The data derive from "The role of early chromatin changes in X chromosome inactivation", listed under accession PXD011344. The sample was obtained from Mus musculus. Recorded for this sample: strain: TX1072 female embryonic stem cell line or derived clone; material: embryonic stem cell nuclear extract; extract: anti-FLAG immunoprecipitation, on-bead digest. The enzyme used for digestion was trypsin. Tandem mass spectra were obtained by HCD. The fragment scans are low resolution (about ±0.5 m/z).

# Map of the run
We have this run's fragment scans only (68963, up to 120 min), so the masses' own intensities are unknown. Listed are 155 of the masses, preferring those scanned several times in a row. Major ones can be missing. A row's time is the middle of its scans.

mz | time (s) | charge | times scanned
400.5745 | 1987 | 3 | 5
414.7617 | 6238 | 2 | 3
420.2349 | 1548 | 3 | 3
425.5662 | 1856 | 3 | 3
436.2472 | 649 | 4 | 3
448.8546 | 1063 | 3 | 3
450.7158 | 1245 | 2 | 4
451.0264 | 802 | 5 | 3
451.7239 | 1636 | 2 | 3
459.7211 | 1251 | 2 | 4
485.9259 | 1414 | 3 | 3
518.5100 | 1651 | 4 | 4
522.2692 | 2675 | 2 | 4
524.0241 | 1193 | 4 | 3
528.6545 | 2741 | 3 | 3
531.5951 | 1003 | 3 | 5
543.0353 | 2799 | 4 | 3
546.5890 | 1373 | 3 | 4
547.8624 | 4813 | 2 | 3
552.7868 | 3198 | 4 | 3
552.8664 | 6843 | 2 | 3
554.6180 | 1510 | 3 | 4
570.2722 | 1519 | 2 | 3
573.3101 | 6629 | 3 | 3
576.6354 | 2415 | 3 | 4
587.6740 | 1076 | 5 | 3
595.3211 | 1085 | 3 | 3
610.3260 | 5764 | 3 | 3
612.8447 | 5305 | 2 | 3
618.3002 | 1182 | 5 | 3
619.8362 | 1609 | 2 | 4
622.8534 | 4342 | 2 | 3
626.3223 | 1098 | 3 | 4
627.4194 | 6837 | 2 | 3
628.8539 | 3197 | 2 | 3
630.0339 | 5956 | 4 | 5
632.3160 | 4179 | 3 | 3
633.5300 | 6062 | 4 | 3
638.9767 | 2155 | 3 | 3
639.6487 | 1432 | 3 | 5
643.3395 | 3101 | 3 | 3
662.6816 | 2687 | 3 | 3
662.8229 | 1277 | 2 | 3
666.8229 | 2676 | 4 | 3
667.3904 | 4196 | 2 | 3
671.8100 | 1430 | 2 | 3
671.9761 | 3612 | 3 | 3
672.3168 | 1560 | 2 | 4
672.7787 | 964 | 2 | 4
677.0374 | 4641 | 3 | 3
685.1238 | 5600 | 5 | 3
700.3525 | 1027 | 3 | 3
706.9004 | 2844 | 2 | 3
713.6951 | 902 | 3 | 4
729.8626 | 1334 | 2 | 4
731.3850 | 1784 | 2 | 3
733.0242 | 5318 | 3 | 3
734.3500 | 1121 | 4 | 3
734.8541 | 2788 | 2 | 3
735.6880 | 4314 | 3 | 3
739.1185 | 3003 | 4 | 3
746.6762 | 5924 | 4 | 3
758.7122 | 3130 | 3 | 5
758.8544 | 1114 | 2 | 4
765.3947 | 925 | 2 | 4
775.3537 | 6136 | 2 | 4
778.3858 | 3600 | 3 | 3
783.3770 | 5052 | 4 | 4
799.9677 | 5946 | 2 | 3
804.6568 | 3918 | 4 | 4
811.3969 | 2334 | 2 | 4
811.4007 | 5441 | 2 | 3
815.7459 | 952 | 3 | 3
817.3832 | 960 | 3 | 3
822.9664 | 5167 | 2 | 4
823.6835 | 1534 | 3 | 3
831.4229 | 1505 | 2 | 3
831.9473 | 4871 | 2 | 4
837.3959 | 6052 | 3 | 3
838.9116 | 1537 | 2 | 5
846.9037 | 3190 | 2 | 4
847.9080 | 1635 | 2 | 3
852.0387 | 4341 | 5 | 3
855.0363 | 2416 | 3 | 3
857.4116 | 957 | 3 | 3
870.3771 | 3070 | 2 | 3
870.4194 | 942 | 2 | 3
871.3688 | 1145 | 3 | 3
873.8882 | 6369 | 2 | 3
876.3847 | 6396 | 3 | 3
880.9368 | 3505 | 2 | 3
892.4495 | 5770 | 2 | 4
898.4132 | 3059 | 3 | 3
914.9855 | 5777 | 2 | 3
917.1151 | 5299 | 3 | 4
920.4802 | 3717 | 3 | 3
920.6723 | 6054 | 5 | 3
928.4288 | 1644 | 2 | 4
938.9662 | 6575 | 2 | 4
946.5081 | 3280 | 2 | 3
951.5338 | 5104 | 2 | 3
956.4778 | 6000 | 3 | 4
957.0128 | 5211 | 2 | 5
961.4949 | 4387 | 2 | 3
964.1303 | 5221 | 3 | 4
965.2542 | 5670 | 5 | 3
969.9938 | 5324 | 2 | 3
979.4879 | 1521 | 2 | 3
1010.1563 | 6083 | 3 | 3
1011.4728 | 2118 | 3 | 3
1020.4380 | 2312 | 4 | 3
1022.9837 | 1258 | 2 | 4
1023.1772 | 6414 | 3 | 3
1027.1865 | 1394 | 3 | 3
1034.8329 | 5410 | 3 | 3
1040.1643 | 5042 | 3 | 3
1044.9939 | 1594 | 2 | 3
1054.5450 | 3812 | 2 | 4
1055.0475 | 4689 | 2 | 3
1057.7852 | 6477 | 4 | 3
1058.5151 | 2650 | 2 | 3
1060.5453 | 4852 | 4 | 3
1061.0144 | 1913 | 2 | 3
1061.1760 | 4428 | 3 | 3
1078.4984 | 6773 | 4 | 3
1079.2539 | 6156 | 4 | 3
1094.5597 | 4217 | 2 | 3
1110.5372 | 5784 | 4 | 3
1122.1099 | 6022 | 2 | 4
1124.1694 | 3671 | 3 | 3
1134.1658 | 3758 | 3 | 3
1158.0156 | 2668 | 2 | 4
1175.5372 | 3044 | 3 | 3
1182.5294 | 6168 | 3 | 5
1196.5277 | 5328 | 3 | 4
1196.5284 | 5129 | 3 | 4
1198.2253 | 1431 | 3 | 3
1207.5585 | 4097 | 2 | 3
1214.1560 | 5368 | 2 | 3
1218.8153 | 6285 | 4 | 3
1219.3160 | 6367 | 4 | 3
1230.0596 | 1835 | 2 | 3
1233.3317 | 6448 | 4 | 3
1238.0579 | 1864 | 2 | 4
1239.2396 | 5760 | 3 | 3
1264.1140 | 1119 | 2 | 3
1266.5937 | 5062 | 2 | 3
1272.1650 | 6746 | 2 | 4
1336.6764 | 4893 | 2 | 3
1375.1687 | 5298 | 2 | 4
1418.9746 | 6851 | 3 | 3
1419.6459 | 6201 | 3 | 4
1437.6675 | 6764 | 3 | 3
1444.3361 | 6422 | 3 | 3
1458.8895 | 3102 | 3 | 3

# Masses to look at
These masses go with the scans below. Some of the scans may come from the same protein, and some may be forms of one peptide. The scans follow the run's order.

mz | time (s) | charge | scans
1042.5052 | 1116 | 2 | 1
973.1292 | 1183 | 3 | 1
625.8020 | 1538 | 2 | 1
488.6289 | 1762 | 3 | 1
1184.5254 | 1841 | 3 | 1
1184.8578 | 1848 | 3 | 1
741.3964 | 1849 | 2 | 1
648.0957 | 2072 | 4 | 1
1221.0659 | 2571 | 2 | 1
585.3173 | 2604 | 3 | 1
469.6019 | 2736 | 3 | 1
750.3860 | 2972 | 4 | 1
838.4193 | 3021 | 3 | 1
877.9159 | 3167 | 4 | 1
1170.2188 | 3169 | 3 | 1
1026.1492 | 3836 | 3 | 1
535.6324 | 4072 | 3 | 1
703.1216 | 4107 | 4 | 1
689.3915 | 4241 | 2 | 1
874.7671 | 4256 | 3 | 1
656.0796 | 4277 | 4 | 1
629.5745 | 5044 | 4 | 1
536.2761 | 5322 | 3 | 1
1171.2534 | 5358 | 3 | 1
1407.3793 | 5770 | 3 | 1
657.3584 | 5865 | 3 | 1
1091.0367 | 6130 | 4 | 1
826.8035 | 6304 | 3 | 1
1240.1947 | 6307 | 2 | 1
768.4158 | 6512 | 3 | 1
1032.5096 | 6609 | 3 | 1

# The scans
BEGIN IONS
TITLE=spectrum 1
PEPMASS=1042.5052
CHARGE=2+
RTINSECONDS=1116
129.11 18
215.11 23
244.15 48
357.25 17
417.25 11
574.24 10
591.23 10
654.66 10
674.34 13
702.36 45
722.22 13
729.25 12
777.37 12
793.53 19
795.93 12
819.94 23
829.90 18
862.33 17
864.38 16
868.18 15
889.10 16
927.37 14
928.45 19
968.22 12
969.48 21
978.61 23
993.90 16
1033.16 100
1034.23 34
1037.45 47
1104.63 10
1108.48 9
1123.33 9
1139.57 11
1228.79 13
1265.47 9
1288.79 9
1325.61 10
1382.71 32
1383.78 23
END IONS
Proposed peptides:
* SYGHEQPQQTSEAAAAALPK (99%)
Protein: Protein TASOR (Tasor, Q69ZR9)
Explained peaks:
  129.11 y1-H2O
  244.15 y2
  357.25 y3
  417.25 a4
  574.24 b5
  674.34 a6
  702.36 b6
  793.53 b15++
  864.38 b17++
  889.10 y17++
  927.37 b8
  928.45 y10
  969.48 b19++
  1033.16 p-H2O++
  1037.45 b9-H2O
  1139.57 y12-H2O
  1382.71 y14
  1383.78 y14 isotope

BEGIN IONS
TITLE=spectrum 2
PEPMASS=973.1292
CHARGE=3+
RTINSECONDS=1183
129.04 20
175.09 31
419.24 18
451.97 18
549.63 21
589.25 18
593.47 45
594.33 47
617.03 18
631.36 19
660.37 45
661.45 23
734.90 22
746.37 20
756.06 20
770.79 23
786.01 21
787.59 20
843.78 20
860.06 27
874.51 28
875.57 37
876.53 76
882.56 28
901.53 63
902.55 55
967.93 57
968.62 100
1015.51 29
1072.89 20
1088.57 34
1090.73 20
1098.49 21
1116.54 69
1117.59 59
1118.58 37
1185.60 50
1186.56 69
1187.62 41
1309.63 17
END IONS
Proposed peptides:
* VADREPSFLTPQGNGYPADNQPGGHHR (90%)
Protein: Rho GTPase-activating protein 39 (Arhgap39, P59281)
Explained peaks:
  175.09 y1
  451.97 b8++ or y8++
  593.47 y11++
  660.37 y6
  661.45 y6 isotope
  874.51 a8
  901.53 y17++
  1015.51 b9
  1088.57 y10
  1098.49 b10-H2O
  1116.54 b10
  1117.59 b10 isotope
  1185.60 y11

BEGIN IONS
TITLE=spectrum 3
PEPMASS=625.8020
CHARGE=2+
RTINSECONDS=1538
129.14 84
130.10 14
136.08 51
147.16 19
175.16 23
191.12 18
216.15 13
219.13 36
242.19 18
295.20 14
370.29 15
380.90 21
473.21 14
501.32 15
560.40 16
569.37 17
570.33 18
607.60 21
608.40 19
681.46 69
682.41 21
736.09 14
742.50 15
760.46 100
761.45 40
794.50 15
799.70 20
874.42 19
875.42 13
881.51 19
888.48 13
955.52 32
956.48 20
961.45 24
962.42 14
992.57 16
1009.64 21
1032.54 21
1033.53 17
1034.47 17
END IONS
Proposed peptides:
* FAASNPCGSIQR (99%)
Protein: Midasin (Mdn1, A2ANY6)
Explained peaks:
  175.16 y1
  191.12 a2
  219.13 b2
  380.90 y7++
  473.21 b5-H2O
  560.40 y5
  570.33 b6-H2O
  760.46 y7
  761.45 y7 isotope
  874.42 y8
  875.42 y8 isotope
  961.45 y9
  962.42 y9 isotope
  1032.54 y10
  1033.53 y10 isotope

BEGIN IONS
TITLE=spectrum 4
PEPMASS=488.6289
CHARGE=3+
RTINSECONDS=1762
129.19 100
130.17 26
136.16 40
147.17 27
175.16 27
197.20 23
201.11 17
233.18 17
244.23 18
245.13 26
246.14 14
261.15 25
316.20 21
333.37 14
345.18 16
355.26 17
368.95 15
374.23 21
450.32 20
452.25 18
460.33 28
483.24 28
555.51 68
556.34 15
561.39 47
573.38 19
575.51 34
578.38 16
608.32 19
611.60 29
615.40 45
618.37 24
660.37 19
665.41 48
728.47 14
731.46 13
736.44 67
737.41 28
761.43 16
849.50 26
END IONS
Proposed peptides:
* KIIPYIASQFRK (99%)
Protein: Midasin (Mdn1, A2ANY6)
Explained peaks:
  129.19 y1-H2O
  136.16 imm Y
  147.17 y1
  333.37 y5++
  355.26 b3
  368.95 y6++
  450.32 y3
  452.25 b4
  555.51 y9++
  561.39 y4-NH3
  578.38 y4
  615.40 b5
  665.41 y5
  728.47 b6
  736.44 y6
  737.41 y6 isotope
  849.50 y7

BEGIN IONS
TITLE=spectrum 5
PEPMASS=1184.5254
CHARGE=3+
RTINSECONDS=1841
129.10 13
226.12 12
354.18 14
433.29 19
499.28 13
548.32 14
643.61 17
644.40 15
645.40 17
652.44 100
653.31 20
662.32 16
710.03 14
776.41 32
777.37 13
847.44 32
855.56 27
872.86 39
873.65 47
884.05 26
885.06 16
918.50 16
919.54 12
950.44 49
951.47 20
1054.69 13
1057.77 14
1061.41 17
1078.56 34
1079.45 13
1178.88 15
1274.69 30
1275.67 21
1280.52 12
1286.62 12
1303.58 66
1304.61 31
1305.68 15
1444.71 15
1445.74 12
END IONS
Proposed peptides:
* TSLSQKPLNNNSEGDAEGFGSDPQQCANNDSAQK (90%)
Protein: Inactive tyrosine-protein kinase PEAK1 (Peak1, Q69Z38)
Explained peaks:
  129.10 y1-H2O
  433.29 y4
  499.28 b5-H2O
  548.32 y5
  645.40 b6
  652.44 y12++
  662.32 y6
  710.03 y13++
  776.41 y7
  777.37 y7 isotope
  847.44 y8
  855.56 b8
  884.05 y17++
  950.44 y9
  951.47 y9 isotope
  1078.56 y10
  1079.45 y10 isotope
  1178.88 p-H2O+++
  1286.62 y12-NH3
  1303.58 y12
  1304.61 y12 isotope

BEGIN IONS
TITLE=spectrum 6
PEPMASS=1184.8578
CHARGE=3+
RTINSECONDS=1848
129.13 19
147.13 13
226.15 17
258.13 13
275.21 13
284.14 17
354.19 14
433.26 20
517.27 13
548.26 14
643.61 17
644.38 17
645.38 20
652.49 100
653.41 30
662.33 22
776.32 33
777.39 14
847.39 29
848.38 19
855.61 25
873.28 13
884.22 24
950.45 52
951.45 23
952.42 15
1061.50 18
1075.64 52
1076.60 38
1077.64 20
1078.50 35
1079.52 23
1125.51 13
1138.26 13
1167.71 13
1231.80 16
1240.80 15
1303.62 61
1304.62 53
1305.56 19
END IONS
Proposed peptides:
* TSLSQKPLNNNSEGDAEGFGSDPQQCANNDSAQK via the M+1 peak (65%)
* TSLSQKPLNNN[+0.9840]SEGDAEGFGSDPQQCANNDSAQK (5%)
* TSLSQKPLNN[+0.9840]NSEGDAEGFGSDPQQCANNDSAQK (5%)
* TSLSQKPLN[+0.9840]NNSEGDAEGFGSDPQQCANNDSAQK (5%)
* other (20%)
Protein: Inactive tyrosine-protein kinase PEAK1 (Peak1, Q69Z38)
Explained peaks for the leading candidate:
  129.13 y1-H2O
  147.13 y1
  258.13 y2-NH3
  275.21 y2
  284.14 b3-H2O
  433.26 y4
  517.27 b5
  548.26 y5
  645.38 b6
  652.49 y12++
  662.33 y6
  776.32 y7
  777.39 y7 isotope
  847.39 y8
  848.38 y8 isotope
  855.61 b8 or y16++
  884.22 y17++
  950.45 y9
  951.45 y9 isotope
  1078.50 y10
  1079.52 y10 isotope
  1303.62 y12
  1304.62 y12 isotope

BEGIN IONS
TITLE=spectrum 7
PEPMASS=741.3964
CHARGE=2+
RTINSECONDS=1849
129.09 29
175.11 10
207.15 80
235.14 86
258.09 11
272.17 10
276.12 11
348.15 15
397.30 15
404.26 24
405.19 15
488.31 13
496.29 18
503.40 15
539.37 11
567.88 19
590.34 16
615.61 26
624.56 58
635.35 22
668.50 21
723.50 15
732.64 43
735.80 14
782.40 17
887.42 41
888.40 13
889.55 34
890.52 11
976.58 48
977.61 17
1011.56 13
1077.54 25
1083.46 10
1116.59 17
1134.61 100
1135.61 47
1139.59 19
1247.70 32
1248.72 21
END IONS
Proposed peptides:
* SFLGTSGELSVKEK (99%)
Protein: Inactive tyrosine-protein kinase PEAK1 (Peak1, Q69Z38)
Explained peaks:
  129.09 y1-H2O
  207.15 a2
  235.14 b2
  258.09 y2-H2O
  276.12 y2
  348.15 b3
  404.26 y3
  405.19 b4
  488.31 b5-H2O
  503.40 y4
  539.37 y10++
  567.88 y11++
  590.34 y5
  624.56 y12++
  668.50 b13++
  732.64 p-H2O++
  889.55 y8
  890.52 y8 isotope
  976.58 y9
  977.61 y9 isotope
  1077.54 y10
  1116.59 y11-H2O
  1134.61 y11
  1135.61 y11 isotope
  1247.70 y12
  1248.72 y12 isotope

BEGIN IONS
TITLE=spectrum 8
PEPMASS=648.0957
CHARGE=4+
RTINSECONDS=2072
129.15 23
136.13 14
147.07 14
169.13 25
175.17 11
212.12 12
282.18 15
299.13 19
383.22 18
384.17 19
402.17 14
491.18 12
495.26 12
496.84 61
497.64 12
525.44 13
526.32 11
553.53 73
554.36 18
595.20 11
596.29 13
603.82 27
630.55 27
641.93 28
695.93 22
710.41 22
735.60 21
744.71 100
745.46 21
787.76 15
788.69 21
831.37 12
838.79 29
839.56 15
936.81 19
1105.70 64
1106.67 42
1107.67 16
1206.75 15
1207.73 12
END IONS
Proposed peptides:
* GSSSTPNSPVTSPALTPGQINAHLKK (90%)
Protein: Inactive tyrosine-protein kinase PEAK1 (Peak1, Q69Z38)
Explained peaks:
  129.15 y1-H2O
  147.07 y1
  402.17 b5-H2O
  496.84 y14+++
  525.44 y4
  553.53 y10++
  596.29 y5
  603.82 y11++
  695.93 y13++
  710.41 y6
  735.60 y14-H2O++
  744.71 y14++
  838.79 y16++
  936.81 y18++
  1105.70 y10
  1106.67 y10 isotope
  1206.75 y11
  1207.73 y11 isotope

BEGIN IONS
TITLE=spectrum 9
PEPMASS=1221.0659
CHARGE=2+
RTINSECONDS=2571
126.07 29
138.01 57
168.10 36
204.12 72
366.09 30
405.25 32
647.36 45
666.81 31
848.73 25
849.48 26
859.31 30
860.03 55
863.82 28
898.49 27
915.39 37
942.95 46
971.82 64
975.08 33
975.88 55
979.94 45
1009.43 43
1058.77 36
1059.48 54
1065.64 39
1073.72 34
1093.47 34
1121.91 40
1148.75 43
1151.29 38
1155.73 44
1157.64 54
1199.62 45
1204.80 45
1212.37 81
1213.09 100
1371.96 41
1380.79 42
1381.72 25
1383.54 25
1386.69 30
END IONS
Proposed peptides:
* RQQFSPLSDYEGQEEELNGSK (60%)
* other (40%)
Protein: Protein TASOR (Tasor, Q69ZR9), if the peptide is right
Explained peaks:
  405.25 y4
  647.36 y6 or b5
  849.48 y15++
  1059.48 b9
  1212.37 p-H2O++

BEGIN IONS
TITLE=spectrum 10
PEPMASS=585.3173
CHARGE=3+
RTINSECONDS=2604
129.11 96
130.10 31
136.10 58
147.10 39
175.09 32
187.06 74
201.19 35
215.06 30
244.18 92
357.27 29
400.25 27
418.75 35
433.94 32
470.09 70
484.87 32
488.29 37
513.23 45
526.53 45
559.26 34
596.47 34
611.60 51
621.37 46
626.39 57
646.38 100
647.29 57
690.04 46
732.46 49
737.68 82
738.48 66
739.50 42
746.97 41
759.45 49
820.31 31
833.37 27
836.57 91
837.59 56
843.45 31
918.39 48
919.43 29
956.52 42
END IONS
Proposed peptides:
* RAELSGNCSPLLIQPR (99%)
Protein: Rho GTPase-activating protein 39 (Arhgap39, P59281)
Explained peaks:
  129.11 a1
  175.09 y1
  357.27 b3
  400.25 y3
  513.23 y4
  621.37 b12++
  626.39 y5
  739.50 y6
  836.57 y7
  837.59 y7 isotope
  918.39 b9
  919.43 b9 isotope

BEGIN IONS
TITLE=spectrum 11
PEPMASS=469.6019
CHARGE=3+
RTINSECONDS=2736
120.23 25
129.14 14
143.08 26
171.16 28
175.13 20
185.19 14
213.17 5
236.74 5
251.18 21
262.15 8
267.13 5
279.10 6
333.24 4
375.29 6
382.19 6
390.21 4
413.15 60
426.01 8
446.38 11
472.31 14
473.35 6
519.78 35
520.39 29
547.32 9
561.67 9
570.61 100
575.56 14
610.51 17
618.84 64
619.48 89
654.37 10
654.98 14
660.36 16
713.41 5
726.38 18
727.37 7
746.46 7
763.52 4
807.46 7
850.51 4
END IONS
Proposed peptides:
* VAPTFQLFATRR (99%)
Protein: Midasin (Mdn1, A2ANY6)
Explained peaks:
  120.23 imm F
  143.08 a2
  171.16 b2
  175.13 y1
  185.19 b4++
  382.19 y6++
  413.15 y10+++
  446.38 y7++
  519.78 y8++
  570.61 y9++
  618.84 y10++
  654.37 y11++
  746.46 y6-NH3
  763.52 y6

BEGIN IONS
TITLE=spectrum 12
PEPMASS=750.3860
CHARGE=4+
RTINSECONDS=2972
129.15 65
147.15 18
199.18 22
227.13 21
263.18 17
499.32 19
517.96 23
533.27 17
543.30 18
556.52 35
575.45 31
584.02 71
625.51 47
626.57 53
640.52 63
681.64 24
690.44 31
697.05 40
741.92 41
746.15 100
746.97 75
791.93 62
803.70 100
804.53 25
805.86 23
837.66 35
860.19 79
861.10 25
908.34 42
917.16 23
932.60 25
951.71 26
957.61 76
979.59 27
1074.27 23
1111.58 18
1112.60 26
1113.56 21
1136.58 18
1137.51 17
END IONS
Proposed peptides:
* KFVIHPESNNLIIIETDHNAYTEATK via the M+1 peak (90%)
Protein: Splicing factor 3B subunit 3 (Sf3b3, Q921M3)
Explained peaks:
  129.15 y1-H2O
  147.15 y1
  517.96 y9++ or b9-H2O++
  575.45 y10++
  584.02 b10++
  625.51 b5
  640.52 b11++
  690.44 y12++
  697.05 b12++
  791.93 y21+++
  803.70 y14++
  837.66 y22+++
  860.19 y15++
  908.34 y24+++
  1074.27 y19++

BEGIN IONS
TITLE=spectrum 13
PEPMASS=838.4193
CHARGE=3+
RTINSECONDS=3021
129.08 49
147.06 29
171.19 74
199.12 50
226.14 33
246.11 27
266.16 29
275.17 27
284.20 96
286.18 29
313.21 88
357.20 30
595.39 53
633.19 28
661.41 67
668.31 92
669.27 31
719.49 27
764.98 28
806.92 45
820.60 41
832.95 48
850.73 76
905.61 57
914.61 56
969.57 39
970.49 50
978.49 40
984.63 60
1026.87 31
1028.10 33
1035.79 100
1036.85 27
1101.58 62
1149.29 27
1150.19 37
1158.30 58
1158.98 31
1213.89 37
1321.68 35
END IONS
Proposed peptides:
* VVNMNQQSDTADLLGGFKPVDHK (99%)
Protein: Midasin (Mdn1, A2ANY6)
Explained peaks:
  129.08 y1-H2O
  147.06 y1
  171.19 a2
  199.12 b2
  266.16 y2-H2O
  284.20 y2
  313.21 b3
  595.39 y5
  668.31 b6-H2O
  669.27 b6-H2O isotope
  806.92 y15++
  850.73 y16++
  914.61 y17++
  978.49 y18++
  984.63 y9
  1035.79 y19++
  1149.29 y21-H2O++
  1158.30 y21++

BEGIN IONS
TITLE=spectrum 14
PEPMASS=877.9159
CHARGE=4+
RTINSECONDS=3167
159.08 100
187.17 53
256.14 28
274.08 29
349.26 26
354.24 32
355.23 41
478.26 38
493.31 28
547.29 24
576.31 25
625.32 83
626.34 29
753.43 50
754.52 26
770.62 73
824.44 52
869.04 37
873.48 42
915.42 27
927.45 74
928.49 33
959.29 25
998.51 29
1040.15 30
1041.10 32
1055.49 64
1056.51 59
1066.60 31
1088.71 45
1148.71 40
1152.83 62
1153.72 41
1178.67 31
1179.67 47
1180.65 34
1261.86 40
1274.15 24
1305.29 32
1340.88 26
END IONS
Proposed peptides:
* SVSVQTNLASPEPHLHPSQSEDLGACAQFESSR (90%)
Protein: Rho GTPase-activating protein 39 (Arhgap39, P59281)
Explained peaks:
  159.08 a2
  187.17 b2
  256.14 b3-H2O
  274.08 b3
  349.26 y3
  355.23 b4-H2O
  478.26 y4
  625.32 y5
  626.34 y5 isotope
  753.43 y6
  754.52 y6 isotope
  824.44 y7
  873.48 p-H2O++++
  927.45 y8
  928.49 y8 isotope
  998.51 y9
  1055.49 y10
  1066.60 b11-H2O
  1148.71 y21++
  1261.86 y23++
  1305.29 y24++
  1340.88 y25++

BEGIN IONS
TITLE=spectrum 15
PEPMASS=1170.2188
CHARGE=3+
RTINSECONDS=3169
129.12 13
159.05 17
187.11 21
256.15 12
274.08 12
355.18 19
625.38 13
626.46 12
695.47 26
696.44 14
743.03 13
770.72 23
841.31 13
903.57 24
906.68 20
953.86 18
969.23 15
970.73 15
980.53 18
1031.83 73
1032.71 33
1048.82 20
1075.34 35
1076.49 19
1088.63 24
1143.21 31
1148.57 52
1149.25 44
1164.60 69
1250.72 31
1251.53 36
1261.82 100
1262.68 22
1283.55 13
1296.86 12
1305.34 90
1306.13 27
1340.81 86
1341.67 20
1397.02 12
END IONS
Same neutral mass as scan 14, at another charge and at about the same time. Recurring here: scan 14's b2, b3, y5, y21++, y23++, y24++ and y25++.
Proposed peptides:
* SVSVQTNLASPEPHLHPSQSEDLGACAQFESSR (90%)
Protein: Rho GTPase-activating protein 39 (Arhgap39, P59281)
Explained peaks:
  159.05 a2
  187.11 b2
  256.15 b3-H2O
  274.08 b3
  355.18 b4-H2O
  625.38 y5
  743.03 b21+++
  906.68 y17++
  980.53 y9-H2O
  1031.83 y19++
  1148.57 y21++
  1164.60 p-H2O+++
  1261.82 y23++
  1283.55 y12
  1305.34 y24++
  1340.81 y25++
  1397.02 y26++

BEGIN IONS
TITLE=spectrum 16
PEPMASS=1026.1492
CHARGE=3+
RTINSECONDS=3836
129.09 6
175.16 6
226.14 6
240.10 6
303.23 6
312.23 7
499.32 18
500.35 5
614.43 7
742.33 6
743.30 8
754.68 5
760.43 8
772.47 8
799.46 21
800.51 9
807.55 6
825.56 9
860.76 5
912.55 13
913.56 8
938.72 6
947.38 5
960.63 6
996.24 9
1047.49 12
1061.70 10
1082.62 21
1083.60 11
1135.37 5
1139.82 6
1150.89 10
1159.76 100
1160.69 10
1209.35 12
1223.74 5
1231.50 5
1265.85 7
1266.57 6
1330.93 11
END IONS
Proposed peptides:
* TSNSTESCHLYEESPQSIGLLGQDPNLR via the M+1 peak (90%)
Protein: Protein TASOR (Tasor, Q69ZR9)
Explained peaks:
  175.16 y1
  303.23 b3
  499.32 y4
  500.35 y4 isotope
  614.43 y5
  742.33 y6
  754.68 y14++
  799.46 y7
  800.51 y7 isotope
  912.55 y8
  913.56 y8 isotope
  947.38 b9
  1082.62 y10
  1083.60 y10 isotope
  1231.50 b23++

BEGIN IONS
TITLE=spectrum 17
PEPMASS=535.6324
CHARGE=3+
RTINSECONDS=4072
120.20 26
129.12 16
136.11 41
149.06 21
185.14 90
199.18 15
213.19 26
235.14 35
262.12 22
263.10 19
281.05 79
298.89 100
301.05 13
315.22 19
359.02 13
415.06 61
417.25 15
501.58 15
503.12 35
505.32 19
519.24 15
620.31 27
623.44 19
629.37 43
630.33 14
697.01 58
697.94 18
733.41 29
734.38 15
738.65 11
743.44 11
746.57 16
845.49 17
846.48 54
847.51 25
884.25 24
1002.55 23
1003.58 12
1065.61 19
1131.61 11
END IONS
Proposed peptides:
* LVFNEGVLIDAMRK (99%)
Protein: Midasin (Mdn1, A2ANY6)
Explained peaks:
  120.20 imm F
  129.12 y1-H2O
  185.14 a2
  213.19 b2
  417.25 y3-NH3
  505.32 y4
  620.31 y5
  623.44 y11++
  697.01 y12++
  733.41 y6
  734.38 y6 isotope
  746.57 y13++
  846.48 y7
  847.51 y7 isotope
  1002.55 y9
  1003.58 y9 isotope
  1131.61 y10

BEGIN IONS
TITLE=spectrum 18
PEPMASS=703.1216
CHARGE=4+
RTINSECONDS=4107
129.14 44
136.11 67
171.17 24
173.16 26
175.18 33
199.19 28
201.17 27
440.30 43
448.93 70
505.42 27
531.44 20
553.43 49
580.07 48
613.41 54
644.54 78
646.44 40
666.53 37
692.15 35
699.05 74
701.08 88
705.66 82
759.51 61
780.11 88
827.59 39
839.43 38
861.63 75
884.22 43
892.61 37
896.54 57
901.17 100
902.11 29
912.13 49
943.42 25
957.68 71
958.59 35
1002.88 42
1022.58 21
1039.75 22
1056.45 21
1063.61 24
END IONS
Proposed peptides:
* NRFVELHFDELPSSELETILHKR (99%)
Protein: Midasin (Mdn1, A2ANY6)
Explained peaks:
  136.11 b2++
  175.18 y1
  440.30 y3
  448.93 b7++ or y7++
  505.42 y8++
  553.43 y4
  580.07 b9++
  613.41 y10++
  644.54 b10++
  646.44 b5
  666.53 y5
  699.05 p-H2O++++
  701.08 b11++
  705.66 y12++
  759.51 b6
  827.59 b14-H2O++
  884.22 y15++
  896.54 b7 or y7
  901.17 b15++
  957.68 y16++ or b16++
  1063.61 b18-H2O++

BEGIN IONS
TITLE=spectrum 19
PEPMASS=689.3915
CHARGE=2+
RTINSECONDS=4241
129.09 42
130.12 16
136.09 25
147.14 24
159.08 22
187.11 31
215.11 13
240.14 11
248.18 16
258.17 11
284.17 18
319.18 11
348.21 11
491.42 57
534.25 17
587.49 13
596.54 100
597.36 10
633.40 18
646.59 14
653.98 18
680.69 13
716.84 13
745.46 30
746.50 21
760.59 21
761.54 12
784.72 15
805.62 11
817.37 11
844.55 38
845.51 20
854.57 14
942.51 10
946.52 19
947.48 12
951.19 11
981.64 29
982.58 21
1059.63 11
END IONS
Proposed peptides:
* ADPLHVALEIATK (99%)
Protein: Rho GTPase-activating protein 39 (Arhgap39, P59281)
Explained peaks:
  129.09 y1-H2O
  147.14 y1
  159.08 a2
  187.11 b2
  248.18 y2
  284.17 b3
  319.18 y3
  491.42 y9++
  534.25 b5
  587.49 y11-H2O++
  596.54 y11++
  633.40 b6
  653.98 y12++
  680.69 p-H2O++
  745.46 y7
  817.37 b8
  844.55 y8
  845.51 y8 isotope
  946.52 b9
  947.48 b9 isotope
  981.64 y9
  982.58 y9 isotope
  1059.63 b10

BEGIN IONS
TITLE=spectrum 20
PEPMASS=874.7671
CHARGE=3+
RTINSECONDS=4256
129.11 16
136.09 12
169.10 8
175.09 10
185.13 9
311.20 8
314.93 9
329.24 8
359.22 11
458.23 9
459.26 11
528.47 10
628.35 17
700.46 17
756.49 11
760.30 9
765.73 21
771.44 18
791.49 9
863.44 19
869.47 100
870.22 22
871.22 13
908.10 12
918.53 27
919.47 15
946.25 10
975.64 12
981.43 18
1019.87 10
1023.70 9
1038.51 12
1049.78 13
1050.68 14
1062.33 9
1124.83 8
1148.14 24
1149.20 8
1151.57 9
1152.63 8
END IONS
Proposed peptides:
* QSLPVHFNIQQDCGHFLAEVPSR (90%)
Protein: Inactive tyrosine-protein kinase PEAK1 (Peak1, Q69Z38)
Explained peaks:
  175.09 y1
  311.20 b3-H2O
  329.24 b3
  359.22 y3
  458.23 y4
  528.47 y9++
  765.73 y20+++
  771.44 y7
  791.49 b7-H2O
  918.53 y8
  919.47 y8 isotope
  981.43 y17++
  1038.51 y9-NH3
  1049.78 y18++

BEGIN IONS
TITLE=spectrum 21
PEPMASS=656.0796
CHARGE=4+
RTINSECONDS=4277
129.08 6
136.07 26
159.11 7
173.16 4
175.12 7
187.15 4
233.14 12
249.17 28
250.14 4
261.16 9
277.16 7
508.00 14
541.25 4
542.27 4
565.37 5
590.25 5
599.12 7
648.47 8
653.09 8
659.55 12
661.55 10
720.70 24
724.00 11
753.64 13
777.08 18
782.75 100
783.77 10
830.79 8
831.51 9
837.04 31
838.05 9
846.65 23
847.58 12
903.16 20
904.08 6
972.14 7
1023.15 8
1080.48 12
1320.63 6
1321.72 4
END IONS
Proposed peptides:
* LYSVNCHLNMETSDFLGGLRPVR (99%)
Protein: Midasin (Mdn1, A2ANY6)
Explained peaks:
  136.07 imm Y
  175.12 y1
  249.17 a2
  277.16 b2
  508.00 y9++
  565.37 y10++
  653.09 b11++
  659.55 y12++
  720.70 y19+++
  724.00 y13++
  753.64 y20+++
  782.75 y21+++
  837.04 y22+++
  846.65 y15++
  903.16 y16++
  1023.15 y18++
  1080.48 y19++

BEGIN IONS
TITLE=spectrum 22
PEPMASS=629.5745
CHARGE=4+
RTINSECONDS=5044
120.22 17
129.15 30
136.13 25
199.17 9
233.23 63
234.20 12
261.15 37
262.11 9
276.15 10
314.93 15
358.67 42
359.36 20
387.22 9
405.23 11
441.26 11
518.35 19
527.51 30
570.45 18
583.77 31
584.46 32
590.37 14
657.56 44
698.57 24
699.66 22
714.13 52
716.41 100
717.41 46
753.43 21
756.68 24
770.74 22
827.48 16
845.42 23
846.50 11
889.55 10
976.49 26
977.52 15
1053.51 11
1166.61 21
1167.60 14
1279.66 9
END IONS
Proposed peptides:
* LFPLHEKDFADILMEPTLEEK (99%)
Protein: Midasin (Mdn1, A2ANY6)
Explained peaks:
  120.22 imm F
  129.15 y1-H2O
  233.23 a2
  261.15 b2
  276.15 y2
  358.67 y6++
  387.22 y3-H2O
  405.23 y3
  518.35 y4
  590.37 b5-H2O
  657.56 b11++
  714.13 b12++
  716.41 y6
  717.41 y6 isotope
  770.74 b13++
  845.42 y7
  846.50 y7 isotope
  976.49 y8
  977.52 y8 isotope

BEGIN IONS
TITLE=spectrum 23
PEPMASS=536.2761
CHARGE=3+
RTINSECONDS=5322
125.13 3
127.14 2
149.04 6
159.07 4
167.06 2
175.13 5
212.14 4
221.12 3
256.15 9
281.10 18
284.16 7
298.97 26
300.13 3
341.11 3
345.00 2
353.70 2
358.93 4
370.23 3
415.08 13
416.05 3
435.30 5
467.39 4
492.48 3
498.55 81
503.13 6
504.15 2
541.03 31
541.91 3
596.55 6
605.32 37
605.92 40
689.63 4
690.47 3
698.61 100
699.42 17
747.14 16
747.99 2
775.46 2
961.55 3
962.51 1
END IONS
Proposed peptides:
* GGPWEFNLRDLFR (99%)
Protein: Midasin (Mdn1, A2ANY6)
Explained peaks:
  159.07 imm W
  175.13 y1
  212.14 b3
  370.23 a4
  435.30 y3
  467.39 y7++
  498.55 y11+++
  541.03 y8++
  605.32 y9++
  698.61 y10++
  747.14 y11++

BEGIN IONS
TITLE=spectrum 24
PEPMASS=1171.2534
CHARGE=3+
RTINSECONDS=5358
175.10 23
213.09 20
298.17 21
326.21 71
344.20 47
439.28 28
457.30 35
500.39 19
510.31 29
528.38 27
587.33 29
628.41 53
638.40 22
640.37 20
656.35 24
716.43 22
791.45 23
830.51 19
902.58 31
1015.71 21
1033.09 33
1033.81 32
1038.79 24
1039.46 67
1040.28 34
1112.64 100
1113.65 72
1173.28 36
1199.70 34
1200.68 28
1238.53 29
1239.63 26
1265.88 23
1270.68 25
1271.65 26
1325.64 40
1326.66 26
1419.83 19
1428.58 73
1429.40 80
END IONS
Proposed peptides:
* ETLLAQPVEWKPSGTEQCQDASPLSVEGELLR via the M+1 peak (80%)
* other (20%)
Protein: Midasin (Mdn1, A2ANY6), if the peptide is right
Explained peaks:
  175.10 y1
  213.09 b2-H2O
  326.21 b3-H2O
  344.20 b3
  439.28 b4-H2O
  457.30 b4
  500.39 a5
  510.31 b5-H2O
  528.38 b5
  587.33 y5
  628.41 a6
  638.40 b6-H2O
  656.35 b6
  716.43 y6
  902.58 y8
  1015.71 y9
  1112.64 y10
  1113.65 y10 isotope
  1199.70 y11
  1200.68 y11 isotope
  1265.88 y23++
  1270.68 y12
  1428.58 y26++

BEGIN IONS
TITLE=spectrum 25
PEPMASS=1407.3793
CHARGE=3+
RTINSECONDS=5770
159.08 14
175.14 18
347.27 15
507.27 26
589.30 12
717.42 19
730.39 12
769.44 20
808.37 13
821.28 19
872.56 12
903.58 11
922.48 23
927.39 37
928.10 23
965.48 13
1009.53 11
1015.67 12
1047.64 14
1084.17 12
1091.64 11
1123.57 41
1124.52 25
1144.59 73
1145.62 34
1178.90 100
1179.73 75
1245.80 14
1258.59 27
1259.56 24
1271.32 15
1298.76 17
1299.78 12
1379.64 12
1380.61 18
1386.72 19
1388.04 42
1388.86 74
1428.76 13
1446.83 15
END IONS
Proposed peptides:
* SAPVPVTTQQNPPGAPPNVVWQTPLAWQNPSGWQNQTAR (90%)
Protein: Melanoma-associated antigen D1 (Maged1, Q9QYH6)
Explained peaks:
  175.14 y1
  347.27 y3
  589.30 y5
  717.42 y6
  903.58 y7
  927.39 b19++ or y16++
  1009.53 b10
  1047.64 y9
  1123.57 b11
  1124.52 b11 isotope
  1144.59 y10
  1145.62 y10 isotope
  1258.59 y11
  1259.56 y11 isotope
  1386.72 y12
  1388.04 y24++
  1428.76 b15-NH3

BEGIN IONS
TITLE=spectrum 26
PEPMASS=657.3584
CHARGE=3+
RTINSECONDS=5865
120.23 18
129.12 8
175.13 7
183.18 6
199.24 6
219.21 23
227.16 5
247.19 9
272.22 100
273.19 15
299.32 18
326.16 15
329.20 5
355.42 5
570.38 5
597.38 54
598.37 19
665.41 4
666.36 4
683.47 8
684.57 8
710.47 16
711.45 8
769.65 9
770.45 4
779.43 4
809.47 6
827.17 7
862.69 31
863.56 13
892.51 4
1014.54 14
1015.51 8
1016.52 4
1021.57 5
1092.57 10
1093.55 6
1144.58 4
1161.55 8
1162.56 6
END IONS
Proposed peptides:
* ILQTNITDDFVIPLDPR (99%)
Protein: Midasin (Mdn1, A2ANY6)
Explained peaks:
  120.23 imm F
  175.13 y1
  199.24 a2
  227.16 b2
  272.22 y2
  299.32 y5++
  355.42 b3
  570.38 b5
  597.38 y5
  598.37 y5 isotope
  665.41 b6-H2O
  666.36 b6-NH3
  683.47 b6
  710.47 y6
  711.45 y6 isotope
  809.47 y7
  1014.54 b9
  1015.51 b9 isotope
  1144.58 b10-NH3
  1161.55 b10
  1162.56 b10 isotope

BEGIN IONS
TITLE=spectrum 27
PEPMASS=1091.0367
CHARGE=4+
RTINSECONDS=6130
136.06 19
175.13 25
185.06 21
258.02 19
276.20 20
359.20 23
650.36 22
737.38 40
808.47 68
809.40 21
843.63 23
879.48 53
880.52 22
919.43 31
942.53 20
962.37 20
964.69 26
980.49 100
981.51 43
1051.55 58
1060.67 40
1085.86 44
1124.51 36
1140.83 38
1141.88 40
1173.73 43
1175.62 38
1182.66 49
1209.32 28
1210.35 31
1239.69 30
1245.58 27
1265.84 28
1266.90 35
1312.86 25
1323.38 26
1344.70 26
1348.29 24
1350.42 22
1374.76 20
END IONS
Proposed peptides: no confident match

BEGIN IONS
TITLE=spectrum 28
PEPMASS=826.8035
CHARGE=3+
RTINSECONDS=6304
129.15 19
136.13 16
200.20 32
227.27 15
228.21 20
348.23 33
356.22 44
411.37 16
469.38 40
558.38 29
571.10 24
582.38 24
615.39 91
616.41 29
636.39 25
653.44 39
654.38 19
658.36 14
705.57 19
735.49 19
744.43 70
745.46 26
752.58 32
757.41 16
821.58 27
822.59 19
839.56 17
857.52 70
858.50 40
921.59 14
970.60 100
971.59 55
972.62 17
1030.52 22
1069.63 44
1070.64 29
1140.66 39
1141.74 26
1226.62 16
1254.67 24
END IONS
Proposed peptides:
* NLQLLAVSVASQNAVLLEGPIGSGK (99%)
Protein: Midasin (Mdn1, A2ANY6)
Explained peaks:
  129.15 y1-H2O
  200.20 a2
  228.21 b2
  348.23 y4
  356.22 b3
  469.38 b4
  558.38 y6
  571.10 y12++
  582.38 b5
  615.39 y7
  616.41 y7 isotope
  636.39 b6-NH3
  653.44 b6
  654.38 b6 isotope
  705.57 b14++
  735.49 y15++ or b7-NH3
  744.43 y8
  745.46 y8 isotope
  752.58 b7
  839.56 b8
  857.52 y9
  858.50 y9 isotope
  921.59 b9-NH3
  970.60 y10
  971.59 y10 isotope
  1069.63 y11
  1070.64 y11 isotope
  1140.66 y12
  1141.74 y12 isotope
  1254.67 y13

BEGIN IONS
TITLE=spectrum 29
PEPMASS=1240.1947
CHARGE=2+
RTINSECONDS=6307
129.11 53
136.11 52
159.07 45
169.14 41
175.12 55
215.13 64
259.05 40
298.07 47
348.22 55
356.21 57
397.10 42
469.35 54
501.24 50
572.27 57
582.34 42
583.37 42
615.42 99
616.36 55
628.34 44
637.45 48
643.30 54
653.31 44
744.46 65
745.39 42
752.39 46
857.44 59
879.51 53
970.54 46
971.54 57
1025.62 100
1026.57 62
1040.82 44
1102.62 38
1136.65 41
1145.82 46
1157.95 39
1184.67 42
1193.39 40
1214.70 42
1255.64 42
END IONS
Compared with scan 28, this peptide measures about 0.99 Da heavier. The peaks in common include that scan's b5, b6, b7, y4, y7, y8, y9 and y10.
Proposed peptides:
* NLQLLAVSVASQN[+0.9840]AVLLEGPIGSGK (70%)
* NLQLLAVSVASQ[+0.9840]NAVLLEGPIGSGK (15%)
* other (15%)
The peaks do not settle the modification site.
Protein: Midasin (Mdn1, A2ANY6), if the peptide is right
Explained peaks for the leading candidate:
  129.11 y1-H2O
  348.22 y4
  356.21 b3
  469.35 b4
  582.34 b5
  615.42 y7
  628.34 y13++
  653.31 b6
  744.46 y8
  752.39 b7
  857.44 y9
  970.54 y10
  1255.64 y13

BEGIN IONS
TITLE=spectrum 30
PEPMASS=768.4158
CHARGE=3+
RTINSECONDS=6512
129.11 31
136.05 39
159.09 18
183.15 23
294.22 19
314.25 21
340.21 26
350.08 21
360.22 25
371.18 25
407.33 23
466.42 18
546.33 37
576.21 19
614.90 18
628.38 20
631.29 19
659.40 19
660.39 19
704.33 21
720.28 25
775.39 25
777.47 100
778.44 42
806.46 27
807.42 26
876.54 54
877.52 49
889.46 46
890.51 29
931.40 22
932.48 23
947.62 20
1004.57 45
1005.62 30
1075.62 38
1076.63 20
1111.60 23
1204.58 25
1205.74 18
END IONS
Proposed peptides:
* YADLLQANPLEAGAVGDVVIFK (99%)
Protein: Protein TASOR (Tasor, Q69ZR9)
Explained peaks:
  129.11 y1-H2O
  136.05 imm Y
  294.22 y2
  350.08 b3
  407.33 y3
  576.21 b5
  614.90 b11++
  659.40 y13++
  704.33 b6
  775.39 b7
  777.47 y7
  778.44 y7 isotope
  876.54 y8
  889.46 b8
  890.51 b8 isotope
  947.62 y9
  1004.57 y10
  1075.62 y11
  1076.63 y11 isotope
  1204.58 y12
  1205.74 y12 isotope

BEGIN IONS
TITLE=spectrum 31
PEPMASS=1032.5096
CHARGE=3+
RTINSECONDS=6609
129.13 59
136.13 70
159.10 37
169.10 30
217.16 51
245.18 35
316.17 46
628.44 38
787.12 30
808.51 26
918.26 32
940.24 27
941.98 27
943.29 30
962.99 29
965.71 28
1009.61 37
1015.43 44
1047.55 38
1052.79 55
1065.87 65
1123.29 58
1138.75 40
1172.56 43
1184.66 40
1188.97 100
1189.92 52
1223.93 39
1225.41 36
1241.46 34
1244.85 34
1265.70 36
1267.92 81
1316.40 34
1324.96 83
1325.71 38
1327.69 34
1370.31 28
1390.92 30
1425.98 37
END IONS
Proposed peptides:
* IMAMNSAMDTTELLGGFEQVDIIRPWR via the M+1 peak (75%)
* IMAMN[+0.9840]SAMDTTELLGGFEQVDIIRPWR (10%)
* other (15%)
The 1 Da shift has two readings: isotope or deamidation.
Protein: Midasin (Mdn1, A2ANY6)
Explained peaks for the leading candidate:
  159.10 imm W
  217.16 a2
  245.18 b2
  316.17 b3
  787.12 y13++
  965.71 b9
  1015.43 y17++
  1065.87 y18++
  1123.29 y19++
  1184.66 b22++
  1188.97 y20++
  1223.93 y21++
  1241.46 b23++
  1267.92 y22++
  1324.96 y23++
  1425.98 y25++

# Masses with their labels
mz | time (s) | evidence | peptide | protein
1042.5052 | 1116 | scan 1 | SYGHEQPQQTSEAAAAALPK | Tasor
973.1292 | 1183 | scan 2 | VADREPSFLTPQGNGYPADNQPGGHHR | Arhgap39
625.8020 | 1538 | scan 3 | FAASNPCGSIQR | Mdn1
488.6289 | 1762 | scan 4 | KIIPYIASQFRK | Mdn1
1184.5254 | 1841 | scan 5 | TSLSQKPLNNNSEGDAEGFGSDPQQCANNDSAQK | Peak1
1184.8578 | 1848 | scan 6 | TSLSQKPLNNNSEGDAEGFGSDPQQCANNDSAQK via the M+1 peak (modification uncertain) | Peak1
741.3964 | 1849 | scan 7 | SFLGTSGELSVKEK | Peak1
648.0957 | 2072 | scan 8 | GSSSTPNSPVTSPALTPGQINAHLKK | Peak1
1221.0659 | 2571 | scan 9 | RQQFSPLSDYEGQEEELNGSK (uncertain) | Tasor, if the peptide is right
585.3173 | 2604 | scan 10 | RAELSGNCSPLLIQPR | Arhgap39
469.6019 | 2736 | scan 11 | VAPTFQLFATRR | Mdn1
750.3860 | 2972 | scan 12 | KFVIHPESNNLIIIETDHNAYTEATK via the M+1 peak | Sf3b3
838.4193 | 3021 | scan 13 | VVNMNQQSDTADLLGGFKPVDHK | Mdn1
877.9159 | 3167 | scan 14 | SVSVQTNLASPEPHLHPSQSEDLGACAQFESSR | Arhgap39
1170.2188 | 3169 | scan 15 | SVSVQTNLASPEPHLHPSQSEDLGACAQFESSR | Arhgap39
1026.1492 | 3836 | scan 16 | TSNSTESCHLYEESPQSIGLLGQDPNLR via the M+1 peak | Tasor
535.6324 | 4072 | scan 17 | LVFNEGVLIDAMRK | Mdn1
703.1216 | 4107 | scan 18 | NRFVELHFDELPSSELETILHKR | Mdn1
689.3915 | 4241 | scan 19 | ADPLHVALEIATK | Arhgap39
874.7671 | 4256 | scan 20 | QSLPVHFNIQQDCGHFLAEVPSR | Peak1
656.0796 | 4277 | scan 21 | LYSVNCHLNMETSDFLGGLRPVR | Mdn1
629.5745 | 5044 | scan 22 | LFPLHEKDFADILMEPTLEEK | Mdn1
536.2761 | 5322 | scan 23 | GGPWEFNLRDLFR | Mdn1
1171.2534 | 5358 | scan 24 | ETLLAQPVEWKPSGTEQCQDASPLSVEGELLR via the M+1 peak (uncertain) | Mdn1, if the peptide is right
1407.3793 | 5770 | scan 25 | SAPVPVTTQQNPPGAPPNVVWQTPLAWQNPSGWQNQTAR | Maged1
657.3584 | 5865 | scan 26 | ILQTNITDDFVIPLDPR | Mdn1
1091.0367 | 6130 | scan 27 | no label | -
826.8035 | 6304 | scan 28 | NLQLLAVSVASQNAVLLEGPIGSGK | Mdn1
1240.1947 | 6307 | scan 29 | NLQLLAVSVASQN[+0.9840]AVLLEGPIGSGK (uncertain) | Mdn1, if the peptide is right
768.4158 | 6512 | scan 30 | YADLLQANPLEAGAVGDVVIFK | Tasor
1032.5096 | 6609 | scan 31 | IMAMNSAMDTTELLGGFEQVDIIRPWR via the M+1 peak (uncertain) | Mdn1

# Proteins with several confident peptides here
- Scans 1, 16 and 30: 3 peptides of Protein TASOR (Tasor, Q69ZR9). These scans cover residues 63-82, 216-237 and 722-749 of its 1610 residues. Scan 9 may belong here too.
- Scans 2, 10, 14, 15 and 19: 4 peptides of Rho GTPase-activating protein 39 (Arhgap39, P59281). These scans cover residues 213-239, 274-289, 628-660 and 754-766 of its 1107 residues.
- Scans 3, 4, 11, 13, 17, 18, 21, 22, 23, 26, 28 and 31: 12 peptides of Midasin (Mdn1, A2ANY6). These scans cover residues 311-335, 434-445, 697-719, 969-980, 1127-1140, 1209-1231, 1407-1429, 1936-1948, 2084-2110, 2577-2593, 3568-3588 and 5350-5361 of its 5589 residues. Scans 24 and 29 may belong here too.
- Scans 5, 6, 7, 8 and 20: 4 peptides of Inactive tyrosine-protein kinase PEAK1 (Peak1, Q69Z38). These scans cover residues 109-142, 497-522, 640-653 and 1368-1390 of its 1735 residues.